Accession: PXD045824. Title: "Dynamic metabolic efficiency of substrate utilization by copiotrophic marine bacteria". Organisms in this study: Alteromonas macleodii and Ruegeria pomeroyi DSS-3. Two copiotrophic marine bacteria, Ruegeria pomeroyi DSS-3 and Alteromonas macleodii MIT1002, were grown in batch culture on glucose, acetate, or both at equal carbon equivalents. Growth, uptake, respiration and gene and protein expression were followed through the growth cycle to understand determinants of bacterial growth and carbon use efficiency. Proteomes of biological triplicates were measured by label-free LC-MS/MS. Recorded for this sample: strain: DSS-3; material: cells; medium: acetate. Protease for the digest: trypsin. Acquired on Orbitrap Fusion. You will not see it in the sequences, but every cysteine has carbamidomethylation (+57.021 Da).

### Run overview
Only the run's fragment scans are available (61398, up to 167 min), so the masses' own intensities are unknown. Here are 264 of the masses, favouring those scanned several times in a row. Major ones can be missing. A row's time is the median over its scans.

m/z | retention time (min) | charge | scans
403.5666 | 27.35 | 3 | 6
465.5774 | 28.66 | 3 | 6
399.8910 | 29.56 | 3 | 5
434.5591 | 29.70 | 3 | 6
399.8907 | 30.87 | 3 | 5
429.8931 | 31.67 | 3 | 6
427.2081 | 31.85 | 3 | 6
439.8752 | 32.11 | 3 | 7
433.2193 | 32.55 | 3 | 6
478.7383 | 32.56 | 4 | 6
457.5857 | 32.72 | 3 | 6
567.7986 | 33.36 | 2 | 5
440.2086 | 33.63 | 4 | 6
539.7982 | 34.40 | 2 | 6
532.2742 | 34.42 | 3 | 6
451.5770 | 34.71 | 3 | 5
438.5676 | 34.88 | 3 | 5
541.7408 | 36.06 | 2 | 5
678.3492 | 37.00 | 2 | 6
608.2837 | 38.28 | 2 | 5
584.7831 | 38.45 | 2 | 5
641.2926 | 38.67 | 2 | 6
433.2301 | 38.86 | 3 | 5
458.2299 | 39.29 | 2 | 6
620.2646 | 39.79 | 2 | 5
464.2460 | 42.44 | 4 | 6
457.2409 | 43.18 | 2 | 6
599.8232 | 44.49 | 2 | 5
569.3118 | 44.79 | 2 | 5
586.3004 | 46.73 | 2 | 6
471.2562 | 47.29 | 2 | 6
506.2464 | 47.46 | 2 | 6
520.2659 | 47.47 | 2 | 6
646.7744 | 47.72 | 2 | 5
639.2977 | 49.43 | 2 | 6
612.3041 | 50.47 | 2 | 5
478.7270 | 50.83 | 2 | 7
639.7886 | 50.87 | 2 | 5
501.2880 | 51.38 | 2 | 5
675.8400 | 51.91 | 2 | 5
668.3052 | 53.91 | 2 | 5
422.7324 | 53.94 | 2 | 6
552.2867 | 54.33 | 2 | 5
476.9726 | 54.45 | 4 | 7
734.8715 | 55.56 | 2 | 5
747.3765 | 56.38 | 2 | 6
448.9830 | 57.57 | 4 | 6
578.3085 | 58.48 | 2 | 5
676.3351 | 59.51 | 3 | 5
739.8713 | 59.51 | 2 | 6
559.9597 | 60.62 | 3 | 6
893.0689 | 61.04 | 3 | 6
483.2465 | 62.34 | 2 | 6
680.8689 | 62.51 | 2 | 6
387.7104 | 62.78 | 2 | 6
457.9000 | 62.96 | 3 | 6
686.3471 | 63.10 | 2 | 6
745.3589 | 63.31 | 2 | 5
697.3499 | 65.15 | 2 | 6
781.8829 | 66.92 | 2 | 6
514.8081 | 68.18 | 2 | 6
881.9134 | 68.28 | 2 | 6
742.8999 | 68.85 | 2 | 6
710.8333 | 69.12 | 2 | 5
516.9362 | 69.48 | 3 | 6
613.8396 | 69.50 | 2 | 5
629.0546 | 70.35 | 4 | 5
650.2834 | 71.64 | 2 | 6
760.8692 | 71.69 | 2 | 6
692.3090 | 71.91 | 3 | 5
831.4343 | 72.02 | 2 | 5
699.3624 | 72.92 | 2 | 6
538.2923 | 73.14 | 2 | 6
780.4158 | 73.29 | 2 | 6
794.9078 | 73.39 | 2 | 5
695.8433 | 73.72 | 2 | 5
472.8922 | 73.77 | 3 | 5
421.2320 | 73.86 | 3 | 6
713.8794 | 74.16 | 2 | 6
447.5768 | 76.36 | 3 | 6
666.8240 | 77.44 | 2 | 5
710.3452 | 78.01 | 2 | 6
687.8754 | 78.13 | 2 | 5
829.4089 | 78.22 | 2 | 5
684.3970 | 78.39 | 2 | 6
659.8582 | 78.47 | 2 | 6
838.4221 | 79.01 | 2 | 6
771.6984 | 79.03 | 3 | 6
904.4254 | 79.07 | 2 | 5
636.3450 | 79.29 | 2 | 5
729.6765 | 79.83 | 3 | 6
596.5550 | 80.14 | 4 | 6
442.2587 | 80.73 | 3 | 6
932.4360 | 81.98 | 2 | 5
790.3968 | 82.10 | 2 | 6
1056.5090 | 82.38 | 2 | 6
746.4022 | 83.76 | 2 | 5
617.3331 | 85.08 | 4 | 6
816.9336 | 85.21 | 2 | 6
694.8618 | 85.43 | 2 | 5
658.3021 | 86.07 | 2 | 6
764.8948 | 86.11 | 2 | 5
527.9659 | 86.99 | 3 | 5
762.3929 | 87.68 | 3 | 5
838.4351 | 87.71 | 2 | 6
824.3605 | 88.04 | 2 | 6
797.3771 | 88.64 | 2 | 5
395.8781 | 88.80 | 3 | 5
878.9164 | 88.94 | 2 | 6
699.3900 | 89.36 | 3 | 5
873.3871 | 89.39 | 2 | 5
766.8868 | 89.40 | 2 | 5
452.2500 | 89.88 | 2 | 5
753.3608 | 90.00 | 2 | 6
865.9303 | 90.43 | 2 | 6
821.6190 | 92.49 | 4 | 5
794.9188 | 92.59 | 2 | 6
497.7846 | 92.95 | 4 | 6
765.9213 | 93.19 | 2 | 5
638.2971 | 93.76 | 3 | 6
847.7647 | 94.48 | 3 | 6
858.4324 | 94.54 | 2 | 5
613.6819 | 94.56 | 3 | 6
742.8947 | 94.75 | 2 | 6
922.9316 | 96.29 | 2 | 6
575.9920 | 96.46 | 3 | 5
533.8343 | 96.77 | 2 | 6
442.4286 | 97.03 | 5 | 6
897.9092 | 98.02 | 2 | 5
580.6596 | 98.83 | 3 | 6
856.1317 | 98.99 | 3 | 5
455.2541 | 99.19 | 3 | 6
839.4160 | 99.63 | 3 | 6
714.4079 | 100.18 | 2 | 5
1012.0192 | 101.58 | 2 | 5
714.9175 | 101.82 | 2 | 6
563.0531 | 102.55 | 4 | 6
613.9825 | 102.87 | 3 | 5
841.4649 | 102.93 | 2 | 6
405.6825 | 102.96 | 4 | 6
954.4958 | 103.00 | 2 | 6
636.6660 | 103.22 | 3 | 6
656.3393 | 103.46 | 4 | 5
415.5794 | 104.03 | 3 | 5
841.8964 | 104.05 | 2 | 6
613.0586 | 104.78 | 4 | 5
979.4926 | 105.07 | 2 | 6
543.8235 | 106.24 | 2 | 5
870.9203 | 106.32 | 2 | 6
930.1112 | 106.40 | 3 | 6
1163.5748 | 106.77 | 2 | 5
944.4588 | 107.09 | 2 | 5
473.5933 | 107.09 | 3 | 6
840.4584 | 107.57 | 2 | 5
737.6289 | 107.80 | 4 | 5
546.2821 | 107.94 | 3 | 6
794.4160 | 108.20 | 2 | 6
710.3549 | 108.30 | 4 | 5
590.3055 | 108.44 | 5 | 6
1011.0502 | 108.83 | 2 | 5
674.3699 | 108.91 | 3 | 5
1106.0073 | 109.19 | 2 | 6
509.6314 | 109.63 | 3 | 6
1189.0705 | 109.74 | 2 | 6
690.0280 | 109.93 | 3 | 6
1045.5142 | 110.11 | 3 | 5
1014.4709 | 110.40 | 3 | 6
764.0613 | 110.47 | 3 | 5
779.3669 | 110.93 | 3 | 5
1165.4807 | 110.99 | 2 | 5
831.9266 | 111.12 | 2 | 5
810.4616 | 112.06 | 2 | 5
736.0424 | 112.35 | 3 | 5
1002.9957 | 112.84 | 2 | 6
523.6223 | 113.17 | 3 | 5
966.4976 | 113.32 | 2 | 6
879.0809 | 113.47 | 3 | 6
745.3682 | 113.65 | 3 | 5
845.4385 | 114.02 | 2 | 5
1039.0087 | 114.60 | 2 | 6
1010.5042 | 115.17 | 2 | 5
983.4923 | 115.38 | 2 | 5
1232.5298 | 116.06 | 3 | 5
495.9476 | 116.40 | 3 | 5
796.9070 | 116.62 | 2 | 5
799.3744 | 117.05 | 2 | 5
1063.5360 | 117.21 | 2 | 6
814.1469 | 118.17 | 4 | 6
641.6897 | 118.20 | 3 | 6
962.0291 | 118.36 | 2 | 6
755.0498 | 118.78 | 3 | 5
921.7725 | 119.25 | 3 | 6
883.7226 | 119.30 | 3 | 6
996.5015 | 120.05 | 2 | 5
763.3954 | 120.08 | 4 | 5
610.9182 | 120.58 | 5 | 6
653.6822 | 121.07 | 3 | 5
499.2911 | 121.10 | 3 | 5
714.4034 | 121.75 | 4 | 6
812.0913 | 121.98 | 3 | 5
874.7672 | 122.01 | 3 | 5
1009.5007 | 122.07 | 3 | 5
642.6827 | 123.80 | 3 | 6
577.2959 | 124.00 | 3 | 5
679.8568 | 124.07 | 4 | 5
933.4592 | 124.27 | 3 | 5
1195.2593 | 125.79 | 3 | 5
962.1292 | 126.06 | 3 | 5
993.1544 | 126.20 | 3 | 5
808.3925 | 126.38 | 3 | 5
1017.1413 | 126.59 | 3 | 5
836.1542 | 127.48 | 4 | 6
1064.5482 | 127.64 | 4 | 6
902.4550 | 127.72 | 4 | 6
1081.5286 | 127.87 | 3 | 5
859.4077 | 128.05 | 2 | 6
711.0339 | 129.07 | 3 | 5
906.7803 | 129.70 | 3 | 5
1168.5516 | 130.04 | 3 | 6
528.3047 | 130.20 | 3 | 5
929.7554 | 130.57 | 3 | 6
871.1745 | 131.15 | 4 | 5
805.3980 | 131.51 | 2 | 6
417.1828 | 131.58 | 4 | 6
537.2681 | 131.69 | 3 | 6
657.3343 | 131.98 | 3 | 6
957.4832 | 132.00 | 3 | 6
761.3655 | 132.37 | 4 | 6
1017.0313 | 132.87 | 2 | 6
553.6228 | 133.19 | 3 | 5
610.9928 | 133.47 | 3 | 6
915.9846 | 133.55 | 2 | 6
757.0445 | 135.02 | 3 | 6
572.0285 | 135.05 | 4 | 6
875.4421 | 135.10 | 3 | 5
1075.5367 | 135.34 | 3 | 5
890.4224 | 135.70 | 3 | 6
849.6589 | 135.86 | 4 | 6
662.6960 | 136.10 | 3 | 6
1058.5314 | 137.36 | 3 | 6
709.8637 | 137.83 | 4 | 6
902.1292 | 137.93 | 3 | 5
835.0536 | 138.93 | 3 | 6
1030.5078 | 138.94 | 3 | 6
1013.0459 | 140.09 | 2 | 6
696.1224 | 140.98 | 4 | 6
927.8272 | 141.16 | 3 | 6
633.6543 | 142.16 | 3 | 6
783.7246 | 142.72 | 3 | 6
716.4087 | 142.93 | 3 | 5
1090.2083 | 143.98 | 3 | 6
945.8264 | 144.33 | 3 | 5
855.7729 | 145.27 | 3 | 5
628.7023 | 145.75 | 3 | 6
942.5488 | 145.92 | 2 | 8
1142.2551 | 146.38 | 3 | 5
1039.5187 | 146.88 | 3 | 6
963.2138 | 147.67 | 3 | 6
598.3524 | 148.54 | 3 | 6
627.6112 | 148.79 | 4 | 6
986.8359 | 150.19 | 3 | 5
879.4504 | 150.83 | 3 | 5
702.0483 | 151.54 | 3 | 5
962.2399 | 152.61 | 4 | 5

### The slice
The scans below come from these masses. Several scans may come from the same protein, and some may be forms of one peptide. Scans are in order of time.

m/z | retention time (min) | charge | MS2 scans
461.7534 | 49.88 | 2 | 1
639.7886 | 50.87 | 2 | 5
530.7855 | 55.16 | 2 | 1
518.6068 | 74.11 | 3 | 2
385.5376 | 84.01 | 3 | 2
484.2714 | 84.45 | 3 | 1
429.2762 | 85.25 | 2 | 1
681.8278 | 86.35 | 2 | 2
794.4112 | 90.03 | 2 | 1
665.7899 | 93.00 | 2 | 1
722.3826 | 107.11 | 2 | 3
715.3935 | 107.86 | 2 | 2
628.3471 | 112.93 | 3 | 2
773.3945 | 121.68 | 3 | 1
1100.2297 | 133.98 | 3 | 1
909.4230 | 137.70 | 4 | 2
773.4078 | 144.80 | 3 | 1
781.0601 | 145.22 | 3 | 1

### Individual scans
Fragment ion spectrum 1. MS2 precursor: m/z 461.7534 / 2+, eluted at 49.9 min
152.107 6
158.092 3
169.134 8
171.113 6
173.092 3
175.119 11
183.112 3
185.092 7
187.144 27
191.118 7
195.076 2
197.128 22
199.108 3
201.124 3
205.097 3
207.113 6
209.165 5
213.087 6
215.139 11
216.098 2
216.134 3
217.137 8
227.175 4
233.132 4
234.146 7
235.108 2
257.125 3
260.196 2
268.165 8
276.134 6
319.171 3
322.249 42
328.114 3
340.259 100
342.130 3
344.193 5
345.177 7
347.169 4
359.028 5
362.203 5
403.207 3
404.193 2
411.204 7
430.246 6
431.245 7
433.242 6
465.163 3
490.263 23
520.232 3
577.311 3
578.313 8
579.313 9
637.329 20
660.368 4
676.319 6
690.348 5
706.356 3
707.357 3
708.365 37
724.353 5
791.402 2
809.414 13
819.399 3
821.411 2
Rank 1: LTAFGAQSK (99%)
Protein: Exodeoxyribonuclease 7 large subunit (xseA, Q5LTR9)
Assignments: y2 234.15, y3 362.20, y6 637.33, y6 2+ 319.17, y7 708.37, y8 809.41, b2 215.14, b4 433.24, b5 490.26, y2-H2O 216.13, y3-H2O 344.19, y3-NH3 345.18, y7-H2O 690.35, y8-H2O 791.40, b2-H2O 197.13, b3-H2O 268.17, a2 187.14, internal GAQ 257.13, internal AFG 276.13, internal AFGA 347.17, internal FGAQ 404.19

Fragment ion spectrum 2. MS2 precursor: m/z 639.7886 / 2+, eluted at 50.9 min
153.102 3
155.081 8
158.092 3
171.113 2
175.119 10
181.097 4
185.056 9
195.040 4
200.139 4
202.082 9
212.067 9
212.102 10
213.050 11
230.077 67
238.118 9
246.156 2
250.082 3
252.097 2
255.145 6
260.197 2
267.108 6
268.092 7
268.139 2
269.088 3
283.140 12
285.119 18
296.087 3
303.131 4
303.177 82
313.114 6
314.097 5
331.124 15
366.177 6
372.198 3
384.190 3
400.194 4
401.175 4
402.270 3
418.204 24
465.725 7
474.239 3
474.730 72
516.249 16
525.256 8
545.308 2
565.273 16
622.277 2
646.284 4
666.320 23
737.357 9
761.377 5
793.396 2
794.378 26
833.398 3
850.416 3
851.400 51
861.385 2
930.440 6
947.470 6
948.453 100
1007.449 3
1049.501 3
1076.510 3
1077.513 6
Rank 1: AAEDMSEAEVAR (90%)
Protein: Peptidase, M16 family (SPO3070, Q5LNY3)
Assignments: y1 175.12, y2 246.16, y5 545.31, y7 761.38, y9 1007.45, y1-NH3 158.09

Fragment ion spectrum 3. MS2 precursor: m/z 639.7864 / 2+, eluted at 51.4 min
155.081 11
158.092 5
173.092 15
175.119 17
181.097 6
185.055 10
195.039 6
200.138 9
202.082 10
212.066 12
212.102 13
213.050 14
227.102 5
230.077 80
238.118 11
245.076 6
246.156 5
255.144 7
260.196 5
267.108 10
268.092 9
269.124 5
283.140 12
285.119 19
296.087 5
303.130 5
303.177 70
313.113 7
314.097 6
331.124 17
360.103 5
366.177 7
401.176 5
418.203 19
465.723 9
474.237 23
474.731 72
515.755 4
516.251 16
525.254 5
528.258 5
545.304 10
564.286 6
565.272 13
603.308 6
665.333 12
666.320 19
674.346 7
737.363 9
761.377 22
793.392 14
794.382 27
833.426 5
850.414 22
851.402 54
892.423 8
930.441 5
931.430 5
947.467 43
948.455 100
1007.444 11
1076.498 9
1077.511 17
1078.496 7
The same precursor as scan 2. Shared peaks include that scan's y1, y2, y5, y7 and y9.
Rank 1: AAEDMSEAEVAR (90%)
Protein: Peptidase, M16 family (SPO3070, Q5LNY3)
Assignments: y1 175.12, y2 246.16, y5 545.30, y6 674.35, y7 761.38, y8 892.42, y9 1007.44, y1-NH3 158.09
Apparently also in the isolation window: DNTPGGATFNGAR (2+), giving b2 230.08, y3 303.18, b3 331.12, y5 564.29, y6 665.33, y8 793.39, y9 850.41, y10 947.47

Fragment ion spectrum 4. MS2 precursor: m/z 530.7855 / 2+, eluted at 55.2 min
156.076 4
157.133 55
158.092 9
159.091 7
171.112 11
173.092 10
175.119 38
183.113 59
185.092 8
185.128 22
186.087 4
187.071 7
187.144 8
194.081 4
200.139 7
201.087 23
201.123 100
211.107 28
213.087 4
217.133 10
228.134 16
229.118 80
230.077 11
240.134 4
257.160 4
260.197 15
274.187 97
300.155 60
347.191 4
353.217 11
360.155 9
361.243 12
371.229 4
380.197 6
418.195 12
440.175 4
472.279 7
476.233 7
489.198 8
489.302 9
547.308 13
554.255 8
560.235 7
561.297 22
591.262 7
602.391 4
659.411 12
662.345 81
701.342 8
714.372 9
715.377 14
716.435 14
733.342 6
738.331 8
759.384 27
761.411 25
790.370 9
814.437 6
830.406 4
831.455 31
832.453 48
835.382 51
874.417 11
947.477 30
Rank 1: IDAVTTADVR (99%)
Protein: Peptidase, M16 family (SPO3070, Q5LNY3)
Assignments: y1 175.12, y2 274.19, y5 561.30, y6 662.35, y7 761.41, y8 832.45, y9 947.48, b2 229.12, b3 300.16, y1-NH3 158.09, y2-NH3 257.16, y8-H2O 814.44, b2-H2O 211.11, a2 201.12, internal AV 171.11, internal TA 173.09, internal DA 187.07

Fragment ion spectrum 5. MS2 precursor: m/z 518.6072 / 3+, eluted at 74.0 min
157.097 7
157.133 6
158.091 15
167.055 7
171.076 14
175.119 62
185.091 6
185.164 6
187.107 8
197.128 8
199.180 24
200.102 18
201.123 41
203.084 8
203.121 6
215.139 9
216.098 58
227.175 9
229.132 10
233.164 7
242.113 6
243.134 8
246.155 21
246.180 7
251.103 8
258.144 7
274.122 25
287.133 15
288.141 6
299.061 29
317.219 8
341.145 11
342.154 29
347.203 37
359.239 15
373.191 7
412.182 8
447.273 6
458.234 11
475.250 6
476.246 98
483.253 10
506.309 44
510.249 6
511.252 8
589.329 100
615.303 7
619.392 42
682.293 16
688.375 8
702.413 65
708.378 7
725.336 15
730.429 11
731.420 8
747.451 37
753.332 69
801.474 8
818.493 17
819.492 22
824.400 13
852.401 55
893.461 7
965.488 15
Rank 1: FGHPAGDAVLIETAR (99%)
Protein: diguanylate cyclase (SPO2753, Q5LPU6)
Assignments: y1 175.12, y2 246.16, y3 347.20, y4 476.25, y5 589.33, y6 702.41, y7 801.47, b3 342.15, b5 510.25, b7 682.29, b8 753.33, b9 852.40, b10 965.49, y1-NH3 158.09, y2-NH3 229.13, y4-H2O 458.23, a8 725.34, a9 824.40, internal LI-CO 199.18, internal IE-CO 215.14, internal LI 227.18, internal IE 243.13, internal PAGD 341.15, internal PAGDA 412.18, internal PAGDAV 511.25
Apparently also in the isolation window: SGAAQIFIAR (2+), giving b3 216.10, b4 287.13, y3 359.24, y4 506.31, y5 619.39, y6 747.45

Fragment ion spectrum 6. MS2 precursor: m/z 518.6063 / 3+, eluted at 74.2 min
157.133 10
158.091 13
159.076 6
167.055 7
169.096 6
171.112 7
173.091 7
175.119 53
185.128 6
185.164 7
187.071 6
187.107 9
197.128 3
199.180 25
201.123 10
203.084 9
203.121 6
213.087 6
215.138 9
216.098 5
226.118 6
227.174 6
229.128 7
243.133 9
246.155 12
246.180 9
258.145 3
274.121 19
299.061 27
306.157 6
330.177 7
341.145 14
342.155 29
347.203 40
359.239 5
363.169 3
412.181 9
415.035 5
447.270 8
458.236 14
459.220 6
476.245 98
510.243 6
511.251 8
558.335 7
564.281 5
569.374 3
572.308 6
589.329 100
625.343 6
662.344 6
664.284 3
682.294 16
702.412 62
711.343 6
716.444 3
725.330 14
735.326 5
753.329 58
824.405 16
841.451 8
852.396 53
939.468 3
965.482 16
Same precursor as scan 5 and at about the same time. The peaks in common include scan 5's b9, b10, y1, y2, y3, y4, y5 and y6.
Rank 1: FGHPAGDAVLIETAR (99%)
Protein: diguanylate cyclase (SPO2753, Q5LPU6)
Assignments: y1 175.12, y2 246.16, y3 347.20, y4 476.25, y5 589.33, y6 702.41, b3 342.16, b5 510.24, b7 682.29, b8 753.33, b9 852.40, b10 965.48, y1-NH3 158.09, y2-NH3 229.13, y3-NH3 330.18, y4-H2O 458.24, y4-NH3 459.22, y5-NH3 572.31, b7-H2O 664.28, b8-H2O 735.33, a8 725.33, a9 824.41, internal DA-CO 159.08, internal PA 169.10, internal AV 171.11, internal TA 173.09, internal DA 187.07, internal LI-CO 199.18, internal IE-CO 215.14, internal PAG 226.12, internal LI 227.17, internal IE 243.13, internal HPA 306.16, internal PAGD 341.15, internal PAGDA 412.18, internal PAGDAV 511.25

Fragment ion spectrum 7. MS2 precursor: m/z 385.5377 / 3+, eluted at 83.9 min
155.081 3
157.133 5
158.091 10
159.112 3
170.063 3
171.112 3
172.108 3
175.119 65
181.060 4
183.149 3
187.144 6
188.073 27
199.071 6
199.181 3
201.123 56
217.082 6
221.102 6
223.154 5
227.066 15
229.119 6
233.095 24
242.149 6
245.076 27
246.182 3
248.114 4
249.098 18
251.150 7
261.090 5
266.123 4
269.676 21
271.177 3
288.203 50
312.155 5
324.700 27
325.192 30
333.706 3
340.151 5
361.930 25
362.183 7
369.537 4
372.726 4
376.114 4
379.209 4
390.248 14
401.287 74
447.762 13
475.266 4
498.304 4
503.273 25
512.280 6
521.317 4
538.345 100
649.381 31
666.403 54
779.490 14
Rank 1: MEDIQHLLR (99%)
Protein: diguanylate cyclase (SPO2753, Q5LPU6)
Assignments: y1 175.12, y2 288.20, y3 401.29, y4 538.35, y4 2+ 269.68, y5 666.40, y5 2+ 333.71, y6 779.49, y6 2+ 390.25, y7 2+ 447.76, y8 2+ 512.28, b2 261.09, b3 376.11, y1-NH3 158.09, y2-NH3 271.18, y4-NH3 521.32, y5-NH3 649.38, y5-NH3 2+ 325.19, y8-H2O 2+ 503.27, a2 233.10, internal DI-CO 201.12, internal ED-CO 217.08, internal HL-CO 223.15, internal ED-H2O 227.07, internal DI 229.12, internal IQ 242.15, internal ED 245.08, internal HL 251.15, internal QH 266.12, internal IQH 379.21

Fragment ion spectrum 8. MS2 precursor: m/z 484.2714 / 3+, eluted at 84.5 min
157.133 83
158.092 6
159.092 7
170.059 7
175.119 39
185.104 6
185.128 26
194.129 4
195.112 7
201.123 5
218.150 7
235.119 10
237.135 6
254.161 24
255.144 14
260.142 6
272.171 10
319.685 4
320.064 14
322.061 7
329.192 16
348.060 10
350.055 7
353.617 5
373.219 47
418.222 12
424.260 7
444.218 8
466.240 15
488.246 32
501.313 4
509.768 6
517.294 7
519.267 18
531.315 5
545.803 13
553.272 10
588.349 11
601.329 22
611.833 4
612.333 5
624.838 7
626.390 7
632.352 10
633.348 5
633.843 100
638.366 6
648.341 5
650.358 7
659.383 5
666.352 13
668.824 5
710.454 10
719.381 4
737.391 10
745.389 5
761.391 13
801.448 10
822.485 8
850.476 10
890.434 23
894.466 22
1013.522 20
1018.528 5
Rank 1: ALPRPDSLLDTPR (99%)
Protein: Exodeoxyribonuclease 7 large subunit (xseA, Q5LTR9)
Assignments: y1 175.12, y2 272.17, y3 373.22, y4 488.25, y5 601.33, y7 801.45, y9 1013.52, y11 2+ 633.84, b2 185.13, b6 650.36, b7 737.39, b8 850.48, y1-NH3 158.09, y2-H2O 254.16, y2-NH3 255.14, y11-H2O 2+ 624.84, b6-H2O 632.35, b7-H2O 719.38, a2 157.13, a8 822.49, internal SL 201.12, internal PRPD 466.24, internal PRPDS 553.27, internal PRPDSL 666.35

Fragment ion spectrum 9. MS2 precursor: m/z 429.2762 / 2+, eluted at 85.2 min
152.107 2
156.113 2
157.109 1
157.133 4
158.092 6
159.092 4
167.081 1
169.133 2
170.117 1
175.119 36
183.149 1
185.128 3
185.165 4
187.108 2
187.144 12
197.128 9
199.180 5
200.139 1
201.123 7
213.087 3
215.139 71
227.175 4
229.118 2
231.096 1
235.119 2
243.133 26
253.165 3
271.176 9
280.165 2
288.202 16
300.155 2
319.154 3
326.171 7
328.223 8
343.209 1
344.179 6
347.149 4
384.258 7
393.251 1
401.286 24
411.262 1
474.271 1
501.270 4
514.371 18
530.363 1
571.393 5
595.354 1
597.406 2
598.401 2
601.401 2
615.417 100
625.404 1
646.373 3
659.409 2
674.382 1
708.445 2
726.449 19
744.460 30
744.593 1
Rank 1: LETLLLR (99%)
Protein: diguanylate cyclase (SPO2753, Q5LPU6)
Assignments: y1 175.12, y2 288.20, y3 401.29, y4 514.37, y5 615.42, y6 744.46, b2 243.13, b3 344.18, y1-H2O 157.11, y1-NH3 158.09, y2-NH3 271.18, y3-NH3 384.26, y5-H2O 597.41, y6-H2O 726.45, b3-H2O 326.17, a2 215.14, internal LL-CO 199.18, internal ET-H2O 213.09, internal LL 227.18, internal ET 231.10, internal TLL 328.22

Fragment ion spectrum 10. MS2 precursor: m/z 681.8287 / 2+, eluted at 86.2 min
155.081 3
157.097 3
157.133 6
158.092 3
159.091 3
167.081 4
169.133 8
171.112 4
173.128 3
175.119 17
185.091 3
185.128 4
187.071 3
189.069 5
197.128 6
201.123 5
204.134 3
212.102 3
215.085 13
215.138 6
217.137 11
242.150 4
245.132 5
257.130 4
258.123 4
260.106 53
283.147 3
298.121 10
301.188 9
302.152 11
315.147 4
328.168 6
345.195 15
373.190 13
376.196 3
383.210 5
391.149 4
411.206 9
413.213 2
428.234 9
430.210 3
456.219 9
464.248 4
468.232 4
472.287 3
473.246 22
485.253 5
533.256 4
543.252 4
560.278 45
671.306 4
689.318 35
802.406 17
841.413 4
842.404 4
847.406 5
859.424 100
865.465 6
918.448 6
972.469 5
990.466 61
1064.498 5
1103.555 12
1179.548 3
Rank 1: AGMLMGLESPSNR (99%)
Protein: Peptidase, M16 family (SPO3070, Q5LNY3)
Assignments: y1 175.12, y3 376.20, y4 473.25, y5 560.28, y6 689.32, y7 802.41, y8 859.42, y9 990.47, y10 1103.56, b3 260.11, b4 373.19, y1-NH3 158.09, y4-NH3 456.22, y6-H2O 671.31, y8-H2O 841.41, y8-NH3 842.40, a4 345.20, internal SP-CO 157.10, internal SP-H2O 167.08, internal GL 171.11, internal SP 185.09, internal GM 189.07, internal ML-CO 217.14, internal ML 245.13, internal GML 302.15

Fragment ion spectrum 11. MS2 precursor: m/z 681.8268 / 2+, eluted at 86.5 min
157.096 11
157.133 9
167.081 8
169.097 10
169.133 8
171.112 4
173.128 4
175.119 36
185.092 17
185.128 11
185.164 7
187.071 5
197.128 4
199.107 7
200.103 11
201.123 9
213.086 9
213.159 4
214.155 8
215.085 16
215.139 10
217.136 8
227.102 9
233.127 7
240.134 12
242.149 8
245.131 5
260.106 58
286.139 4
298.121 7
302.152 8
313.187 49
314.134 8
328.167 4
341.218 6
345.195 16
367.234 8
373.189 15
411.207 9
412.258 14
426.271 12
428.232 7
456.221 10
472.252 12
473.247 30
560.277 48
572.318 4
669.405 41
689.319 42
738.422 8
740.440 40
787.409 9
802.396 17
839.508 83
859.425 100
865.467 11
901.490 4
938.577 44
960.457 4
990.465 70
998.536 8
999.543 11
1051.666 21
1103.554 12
The same precursor as scan 10 and at about the same time. Recurring here: scan 10's y1, y4, y5, y6, y7, y8, y9 and y10.
Rank 1: AGMLMGLESPSNR (99%)
Protein: Peptidase, M16 family (SPO3070, Q5LNY3)
Assignments: y1 175.12, y4 473.25, y5 560.28, y6 689.32, y7 802.40, y8 859.43, y9 990.47, y10 1103.55, b3 260.11, b4 373.19, y4-NH3 456.22, a4 345.20, internal GML 302.15, internal ESP 314.13
Apparently also in the isolation window: IAQLVVAPVVQAR (2+), giving b2 185.13, b3 313.19, b4 426.27, y6 669.41, y7 740.44, y8 839.51, y9 938.58, y10 1051.67

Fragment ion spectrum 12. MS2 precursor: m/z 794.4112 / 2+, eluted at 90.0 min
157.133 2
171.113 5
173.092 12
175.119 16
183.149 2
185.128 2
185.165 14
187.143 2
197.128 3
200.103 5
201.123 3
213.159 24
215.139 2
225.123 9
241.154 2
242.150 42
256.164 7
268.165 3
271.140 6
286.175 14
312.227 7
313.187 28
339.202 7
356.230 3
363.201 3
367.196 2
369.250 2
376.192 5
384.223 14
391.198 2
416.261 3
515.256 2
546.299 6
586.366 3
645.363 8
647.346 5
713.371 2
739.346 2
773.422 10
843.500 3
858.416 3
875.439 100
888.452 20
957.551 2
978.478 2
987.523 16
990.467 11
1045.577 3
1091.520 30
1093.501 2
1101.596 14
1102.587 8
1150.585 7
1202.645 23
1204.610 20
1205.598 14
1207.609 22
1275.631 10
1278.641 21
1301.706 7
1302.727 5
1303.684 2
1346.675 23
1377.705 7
Rank 1: LQAALTDPMTGLSNR (99%)
Protein: diguanylate cyclase (SPO2753, Q5LPU6)
Assignments: y1 175.12, y3 376.19, y5 546.30, y6 647.35, y8 875.44, y9 990.47, y10 1091.52, y12 1275.63, y13 1346.68, b2 242.15, b3 313.19, b4 384.22, y8-NH3 858.42, b2-NH3 225.12, b4-NH3 367.20, a4 356.23, internal AL-CO 157.13, internal GL 171.11, internal AL 185.13, internal LT-CO 187.14, internal LT-H2O 197.13, internal QA 200.10, internal LS 201.12, internal LT 215.14, internal AAL 256.16, internal ALT-H2O 268.17, internal QAA 271.14, internal ALT 286.18

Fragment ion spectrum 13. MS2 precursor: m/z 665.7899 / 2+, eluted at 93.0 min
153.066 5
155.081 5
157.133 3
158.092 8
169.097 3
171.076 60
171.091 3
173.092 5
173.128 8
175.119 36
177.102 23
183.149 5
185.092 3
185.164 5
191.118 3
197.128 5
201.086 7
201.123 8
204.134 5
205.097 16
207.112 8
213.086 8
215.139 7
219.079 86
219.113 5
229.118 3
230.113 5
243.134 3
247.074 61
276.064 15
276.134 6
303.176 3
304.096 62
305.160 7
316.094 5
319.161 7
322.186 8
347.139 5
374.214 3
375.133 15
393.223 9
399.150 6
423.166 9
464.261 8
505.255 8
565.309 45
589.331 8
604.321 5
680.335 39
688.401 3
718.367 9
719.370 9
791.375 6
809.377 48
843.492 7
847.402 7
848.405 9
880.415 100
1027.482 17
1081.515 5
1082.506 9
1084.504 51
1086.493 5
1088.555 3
Rank 1: DMGFAEDTAAFR (99%)
Protein: diguanylate cyclase (SPO2753, Q5LPU6)
Assignments: y1 175.12, y2 322.19, y3 393.22, y4 464.26, y5 565.31, y6 680.34, y7 809.38, y8 880.42, y9 1027.48, y10 1084.50, b2 247.07, b3 304.10, y1-NH3 158.09, y2-NH3 305.16, a2 219.08, internal TA-H2O 155.08, internal TA 173.09, internal GF-CO 177.10, internal FA-CO 191.12, internal AE 201.09, internal GF 205.10, internal FA 219.11, internal GFA 276.13
Apparently also in the isolation window: DMSFENVMAQR (2+), giving y2 303.18, y3 374.21, y4 505.26, y5 604.32, y6 718.37, y7 847.40, y9 1081.52

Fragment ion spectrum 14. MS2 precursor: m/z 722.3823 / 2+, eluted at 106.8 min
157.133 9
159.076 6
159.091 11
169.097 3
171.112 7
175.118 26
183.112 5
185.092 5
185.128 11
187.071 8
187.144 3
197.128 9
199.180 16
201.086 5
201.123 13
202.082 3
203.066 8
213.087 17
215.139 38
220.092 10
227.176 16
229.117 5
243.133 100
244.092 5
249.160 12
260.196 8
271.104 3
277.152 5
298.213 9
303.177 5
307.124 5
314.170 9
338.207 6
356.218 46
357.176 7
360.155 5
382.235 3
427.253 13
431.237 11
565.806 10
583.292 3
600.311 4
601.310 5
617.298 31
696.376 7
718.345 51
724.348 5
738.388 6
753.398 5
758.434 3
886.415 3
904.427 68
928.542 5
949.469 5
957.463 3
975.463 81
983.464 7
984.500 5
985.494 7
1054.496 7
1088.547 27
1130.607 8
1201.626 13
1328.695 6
Rank 1: LELLAWTGEQGAR (99%)
Protein: Exodeoxyribonuclease 7 large subunit (xseA, Q5LTR9)
Assignments: y1 175.12, y3 303.18, y4 431.24, y6 617.30, y7 718.35, y8 904.43, y9 975.46, y10 1088.55, y11 1201.63, b2 243.13, b3 356.22, y8-H2O 886.42, b3-H2O 338.21, a2 215.14, internal LA-CO 157.13, internal TG 159.08, internal LA 185.13, internal GE 187.07, internal LL-CO 199.18, internal LL 227.18, internal LLA 298.21, internal ELLA 427.25, imm(W) 159.09

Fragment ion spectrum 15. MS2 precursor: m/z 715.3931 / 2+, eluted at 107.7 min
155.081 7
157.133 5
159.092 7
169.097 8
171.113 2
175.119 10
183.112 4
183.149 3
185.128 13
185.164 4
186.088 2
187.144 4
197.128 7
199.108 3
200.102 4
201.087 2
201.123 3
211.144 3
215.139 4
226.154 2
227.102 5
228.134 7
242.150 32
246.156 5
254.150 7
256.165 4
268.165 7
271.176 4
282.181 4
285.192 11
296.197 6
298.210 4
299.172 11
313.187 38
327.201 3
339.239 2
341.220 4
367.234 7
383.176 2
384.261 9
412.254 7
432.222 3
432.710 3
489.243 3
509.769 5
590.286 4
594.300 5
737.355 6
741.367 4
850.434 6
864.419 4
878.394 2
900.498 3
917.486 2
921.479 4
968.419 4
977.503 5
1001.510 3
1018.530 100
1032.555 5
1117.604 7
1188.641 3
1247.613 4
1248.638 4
Rank 1: GALAVPALFTGGEAR (99%)
Protein: Peptidase, M16 family (SPO3070, Q5LNY3)
Assignments: y1 175.12, y2 246.16, y4 432.22, y5 489.24, y6 590.29, y7 737.36, y8 850.43, y9 921.48, y10 1018.53, y10 2+ 509.77, y11 1117.60, y12 1188.64, b3 242.15, b4 313.19, b5 412.25, y10-NH3 1001.51, a4 285.19, a5 384.26, internal AL-CO 157.13, internal PA 169.10, internal AV 171.11, internal AL 185.13, internal VP 197.13, internal EA 201.09, internal ALA 256.17, internal AVP 268.17, internal PAL 282.18

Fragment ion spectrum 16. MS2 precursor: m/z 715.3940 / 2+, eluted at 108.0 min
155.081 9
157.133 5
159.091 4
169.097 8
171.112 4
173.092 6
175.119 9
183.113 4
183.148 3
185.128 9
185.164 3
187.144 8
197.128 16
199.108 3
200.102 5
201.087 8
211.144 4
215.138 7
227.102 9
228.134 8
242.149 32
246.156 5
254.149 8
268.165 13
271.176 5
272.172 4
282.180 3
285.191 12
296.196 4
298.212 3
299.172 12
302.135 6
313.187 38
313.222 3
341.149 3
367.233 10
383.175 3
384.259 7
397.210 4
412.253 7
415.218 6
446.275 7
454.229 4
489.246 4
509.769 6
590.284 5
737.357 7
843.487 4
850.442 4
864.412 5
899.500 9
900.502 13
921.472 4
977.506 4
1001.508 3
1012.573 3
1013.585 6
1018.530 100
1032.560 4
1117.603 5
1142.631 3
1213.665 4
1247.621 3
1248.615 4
The same precursor as scan 15 and at about the same time. The peaks in common include that scan's y5, y6, y7, y8, y9, y10, y10 2+ and y11.
Rank 1: GALAVPALFTGGEAR (99%)
Protein: Peptidase, M16 family (SPO3070, Q5LNY3)
Assignments: y1 175.12, y2 246.16, y5 489.25, y6 590.28, y7 737.36, y8 850.44, y9 921.47, y10 1018.53, y10 2+ 509.77, y11 1117.60, b3 242.15, b4 313.19, b5 412.25, y10-NH3 1001.51, a4 285.19, a5 384.26, internal AL-CO 157.13, internal PA 169.10, internal AV 171.11, internal EA-CO 173.09, internal AL 185.13, internal VP 197.13, internal EA 201.09, internal AVP 268.17, internal PAL 282.18

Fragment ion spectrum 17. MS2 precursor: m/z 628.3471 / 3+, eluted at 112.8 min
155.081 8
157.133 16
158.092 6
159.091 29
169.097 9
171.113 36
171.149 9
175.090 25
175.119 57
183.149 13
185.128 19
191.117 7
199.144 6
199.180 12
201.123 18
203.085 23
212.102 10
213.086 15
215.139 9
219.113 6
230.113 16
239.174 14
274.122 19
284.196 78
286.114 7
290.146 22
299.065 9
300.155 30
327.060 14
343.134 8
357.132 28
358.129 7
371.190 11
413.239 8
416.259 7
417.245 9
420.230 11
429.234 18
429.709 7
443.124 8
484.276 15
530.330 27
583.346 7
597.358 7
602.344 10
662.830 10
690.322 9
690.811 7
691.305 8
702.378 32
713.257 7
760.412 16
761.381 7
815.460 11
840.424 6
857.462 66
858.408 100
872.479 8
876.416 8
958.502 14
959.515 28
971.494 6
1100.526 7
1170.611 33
Rank 1: IADIALVTQTPGTGAIWR (90%)
Protein: diguanylate cyclase (SPO2753, Q5LPU6)
Assignments: y1 175.12, y5 602.34, y7 760.41, y8 857.46, y8 2+ 429.23, y9 958.50, b2 185.13, b3 300.16, b4 413.24, b5 484.28, b6 597.36, y1-NH3 158.09, y8-H2O 2+ 420.23, a2 157.13, internal TGA-H2O 212.10, internal TGA 230.11, internal ADIA 371.19, imm(W) 159.09
Apparently also in the isolation window: GILIPAWVDDR (2+), giving b2 171.11, b3 284.20, y2 290.15, y5 690.32, y7 858.41, y8 971.49

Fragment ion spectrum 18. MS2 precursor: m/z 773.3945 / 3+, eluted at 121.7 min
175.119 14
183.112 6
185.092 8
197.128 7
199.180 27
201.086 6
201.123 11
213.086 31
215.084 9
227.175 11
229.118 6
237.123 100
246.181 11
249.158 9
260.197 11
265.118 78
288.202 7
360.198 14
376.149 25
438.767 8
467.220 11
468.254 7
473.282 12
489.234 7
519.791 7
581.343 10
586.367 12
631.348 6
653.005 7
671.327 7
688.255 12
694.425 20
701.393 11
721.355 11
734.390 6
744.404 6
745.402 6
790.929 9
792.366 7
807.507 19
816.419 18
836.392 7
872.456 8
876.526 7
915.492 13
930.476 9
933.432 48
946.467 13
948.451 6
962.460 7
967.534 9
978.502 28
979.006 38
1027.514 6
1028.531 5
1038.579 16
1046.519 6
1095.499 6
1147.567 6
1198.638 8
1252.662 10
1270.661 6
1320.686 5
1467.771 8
Rank 1: VRPDLILCAMTLPDGTAMDVK isolated at M+2 (99%)
Protein: diguanylate cyclase (SPO2753, Q5LPU6)
Assignments: y2 246.18, y7 721.36, y8 836.39, y9 933.43, y9 2+ 467.22, y10 1046.52, y11 1147.57, b4 468.25, b5 581.34, b6 694.43, b7 807.51, b8 967.53, b9 1038.58, b9 2+ 519.79, b11 1270.66, b18 2+ 978.50, b11-H2O 1252.66, b18 2+ iso1 979.01

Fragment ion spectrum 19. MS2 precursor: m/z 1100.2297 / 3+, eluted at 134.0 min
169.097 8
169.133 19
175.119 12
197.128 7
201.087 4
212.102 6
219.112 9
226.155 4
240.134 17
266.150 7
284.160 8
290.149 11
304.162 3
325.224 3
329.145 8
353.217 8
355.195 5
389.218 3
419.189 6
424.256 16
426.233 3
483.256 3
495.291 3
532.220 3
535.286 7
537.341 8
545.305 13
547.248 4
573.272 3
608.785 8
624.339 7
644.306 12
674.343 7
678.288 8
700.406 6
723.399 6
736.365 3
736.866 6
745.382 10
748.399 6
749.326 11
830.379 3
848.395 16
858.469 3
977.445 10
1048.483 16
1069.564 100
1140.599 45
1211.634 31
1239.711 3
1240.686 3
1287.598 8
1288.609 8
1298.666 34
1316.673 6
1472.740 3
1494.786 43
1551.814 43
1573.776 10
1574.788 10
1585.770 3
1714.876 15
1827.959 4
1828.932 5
Rank 1: AFAEQMAVEAPAALALYGPVSAAPNLAELQER (99%)
Protein: Peptidase, M16 family (SPO3070, Q5LNY3)
Assignments: y1 175.12, y2 304.16, y4 545.31, y5 674.34, y6 745.38, y7 858.47, y9 1069.56, y9 2+ 535.29, y10 1140.60, y11 1211.63, y12 1298.67, y14 1494.79, y15 1551.81, y16 1714.88, y17 1827.96, b2 219.11, b3 290.15, b4 419.19, b5 547.25, b6 678.29, b7 749.33, b8 848.40, b9 977.45, b10 1048.48, b13 1287.60, b8-H2O 830.38, internal AP 169.10, internal PV-CO 169.13, internal PV 197.13, internal AE 201.09, internal PN 212.10, internal APA 240.13, internal PVS-H2O 266.15, internal PVS 284.16, internal AEQ 329.15, internal PAAL 353.22, internal PVSA 355.20, internal PAALA 424.26, internal PVSAA 426.23, internal PAALAL 537.34, b13 iso1 1288.61

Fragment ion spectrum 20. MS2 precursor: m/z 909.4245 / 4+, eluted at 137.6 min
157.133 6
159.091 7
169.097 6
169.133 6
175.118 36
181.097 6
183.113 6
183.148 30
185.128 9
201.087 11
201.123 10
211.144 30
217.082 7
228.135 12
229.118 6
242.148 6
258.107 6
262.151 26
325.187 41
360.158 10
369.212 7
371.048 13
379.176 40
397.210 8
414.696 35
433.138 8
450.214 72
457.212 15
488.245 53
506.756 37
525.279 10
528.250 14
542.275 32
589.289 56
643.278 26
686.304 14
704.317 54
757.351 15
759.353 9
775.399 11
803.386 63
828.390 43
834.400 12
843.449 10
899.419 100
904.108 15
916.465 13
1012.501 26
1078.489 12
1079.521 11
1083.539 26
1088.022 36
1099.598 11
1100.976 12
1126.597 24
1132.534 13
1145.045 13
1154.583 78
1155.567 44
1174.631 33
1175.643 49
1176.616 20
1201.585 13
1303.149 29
Rank 1: unassigned

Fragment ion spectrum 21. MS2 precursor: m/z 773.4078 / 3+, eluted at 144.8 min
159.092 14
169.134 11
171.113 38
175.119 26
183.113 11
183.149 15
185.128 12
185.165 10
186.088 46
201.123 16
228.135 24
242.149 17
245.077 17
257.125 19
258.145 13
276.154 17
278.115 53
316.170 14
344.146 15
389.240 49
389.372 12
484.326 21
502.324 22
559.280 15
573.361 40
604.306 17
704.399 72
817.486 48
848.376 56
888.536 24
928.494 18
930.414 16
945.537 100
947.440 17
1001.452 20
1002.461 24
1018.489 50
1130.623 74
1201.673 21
Rank 1: YNLNVDEVAVAGQGALMALLEK (99%)
Protein: Exodeoxyribonuclease 7 large subunit (xseA, Q5LTR9)
Assignments: y2 276.15, y3 389.24, y4 502.32, y5 573.36, y6 704.40, y7 817.49, y8 888.54, y9 945.54, y11 1130.62, y12 1201.67, b2 278.12, b5 604.31, b7 848.38, b8 947.44, b9 1018.49, y2-H2O 258.15, b8-NH3 930.41, b9-NH3 1001.45, internal VA 171.11, internal AL 185.13, internal GQ 186.09, internal NL 228.14, internal AVA 242.15, internal DE 245.08, internal AGQ 257.13, internal ALM 316.17, internal VDE 344.15, b9-NH3 iso1 1002.46

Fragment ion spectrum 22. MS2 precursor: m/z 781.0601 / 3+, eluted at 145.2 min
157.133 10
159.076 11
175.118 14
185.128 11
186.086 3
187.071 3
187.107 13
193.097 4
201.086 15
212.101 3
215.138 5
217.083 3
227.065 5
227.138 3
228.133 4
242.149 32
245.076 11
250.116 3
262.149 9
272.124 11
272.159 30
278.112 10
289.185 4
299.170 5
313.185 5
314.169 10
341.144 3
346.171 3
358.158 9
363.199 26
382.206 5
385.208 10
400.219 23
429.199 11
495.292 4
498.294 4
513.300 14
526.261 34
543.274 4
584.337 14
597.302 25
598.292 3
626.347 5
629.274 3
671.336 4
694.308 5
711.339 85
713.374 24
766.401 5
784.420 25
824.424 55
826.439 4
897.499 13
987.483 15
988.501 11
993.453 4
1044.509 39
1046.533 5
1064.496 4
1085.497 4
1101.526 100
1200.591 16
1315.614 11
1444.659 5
Rank 1: SALQIAEAIEDVGGYINAYTSR (99%)
Protein: Peptidase, M16 family (SPO3070, Q5LNY3)
Assignments: y1 175.12, y2 262.15, y3 363.20, y4 526.26, y5 597.30, y6 711.34, y7 824.42, y8 987.48, y9 1044.51, y10 1101.53, y11 1200.59, y12 1315.61, y13 1444.66, b2 159.08, b3 272.16, b4 400.22, b5 513.30, b6 584.34, b7 713.37, b8 784.42, b9 897.50, y3-NH3 346.17, y6-NH3 694.31, b4-H2O 382.21, b5-H2O 495.29, b8-H2O 766.40, internal AL-CO 157.13, internal AL 185.13, internal NA 186.09, internal AE 201.09, internal ED-H2O 227.07, internal IN 228.13, internal LQ 242.15, internal ED 245.08, internal AEA 272.12, internal GGY 278.11, internal INA 299.17, internal ALQ 313.19, internal IAE 314.17, internal IED 358.16, internal IAEA 385.21, internal AIED 429.20

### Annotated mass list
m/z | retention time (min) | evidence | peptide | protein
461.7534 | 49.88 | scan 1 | LTAFGAQSK | xseA
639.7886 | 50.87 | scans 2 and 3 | AAEDMSEAEVAR | Peptidase, M16 family (Q5LNY3)
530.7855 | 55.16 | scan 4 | IDAVTTADVR | Peptidase, M16 family (Q5LNY3)
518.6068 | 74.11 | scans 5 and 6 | FGHPAGDAVLIETAR | diguanylate cyclase (Q5LPU6)
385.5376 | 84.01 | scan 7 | MEDIQHLLR | diguanylate cyclase (Q5LPU6)
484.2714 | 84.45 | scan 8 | ALPRPDSLLDTPR | xseA
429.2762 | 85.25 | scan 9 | LETLLLR | diguanylate cyclase (Q5LPU6)
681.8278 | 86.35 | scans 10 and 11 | AGMLMGLESPSNR | Peptidase, M16 family (Q5LNY3)
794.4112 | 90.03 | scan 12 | LQAALTDPMTGLSNR | diguanylate cyclase (Q5LPU6)
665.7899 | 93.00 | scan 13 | DMGFAEDTAAFR | diguanylate cyclase (Q5LPU6)
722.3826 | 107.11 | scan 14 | LELLAWTGEQGAR | xseA
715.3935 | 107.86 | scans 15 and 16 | GALAVPALFTGGEAR | Peptidase, M16 family (Q5LNY3)
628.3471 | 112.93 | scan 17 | IADIALVTQTPGTGAIWR | diguanylate cyclase (Q5LPU6)
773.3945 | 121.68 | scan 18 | VRPDLILCAMTLPDGTAMDVK isolated at M+2 | diguanylate cyclase (Q5LPU6)
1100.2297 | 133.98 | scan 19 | AFAEQMAVEAPAALALYGPVSAAPNLAELQER | Peptidase, M16 family (Q5LNY3)
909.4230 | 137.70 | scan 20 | unknown | -
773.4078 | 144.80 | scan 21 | YNLNVDEVAVAGQGALMALLEK | xseA
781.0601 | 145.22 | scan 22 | SALQIAEAIEDVGGYINAYTSR | Peptidase, M16 family (Q5LNY3)

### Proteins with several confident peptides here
- Scans 1, 8, 14 and 21: 4 peptides of Exodeoxyribonuclease 7 large subunit (xseA, Q5LTR9). These scans cover residues 80-110, 267-279 and 301-313 of its 482 residues.
- Scans 2, 3, 4, 10, 11, 15, 16, 19 and 22: 6 peptides of Peptidase, M16 family (SPO3070, Q5LNY3). These scans cover residues 61-82, 214-228, 322-333, 340-352 and 376-417 of its 420 residues.
- Scans 5, 6, 7, 9, 12, 13, 17 and 18: 7 peptides of diguanylate cyclase (SPO2753, Q5LPU6). These scans cover residues 45-65, 137-148, 153-170, 186-194, 266-272, 287-301 and 339-353 of its 462 residues.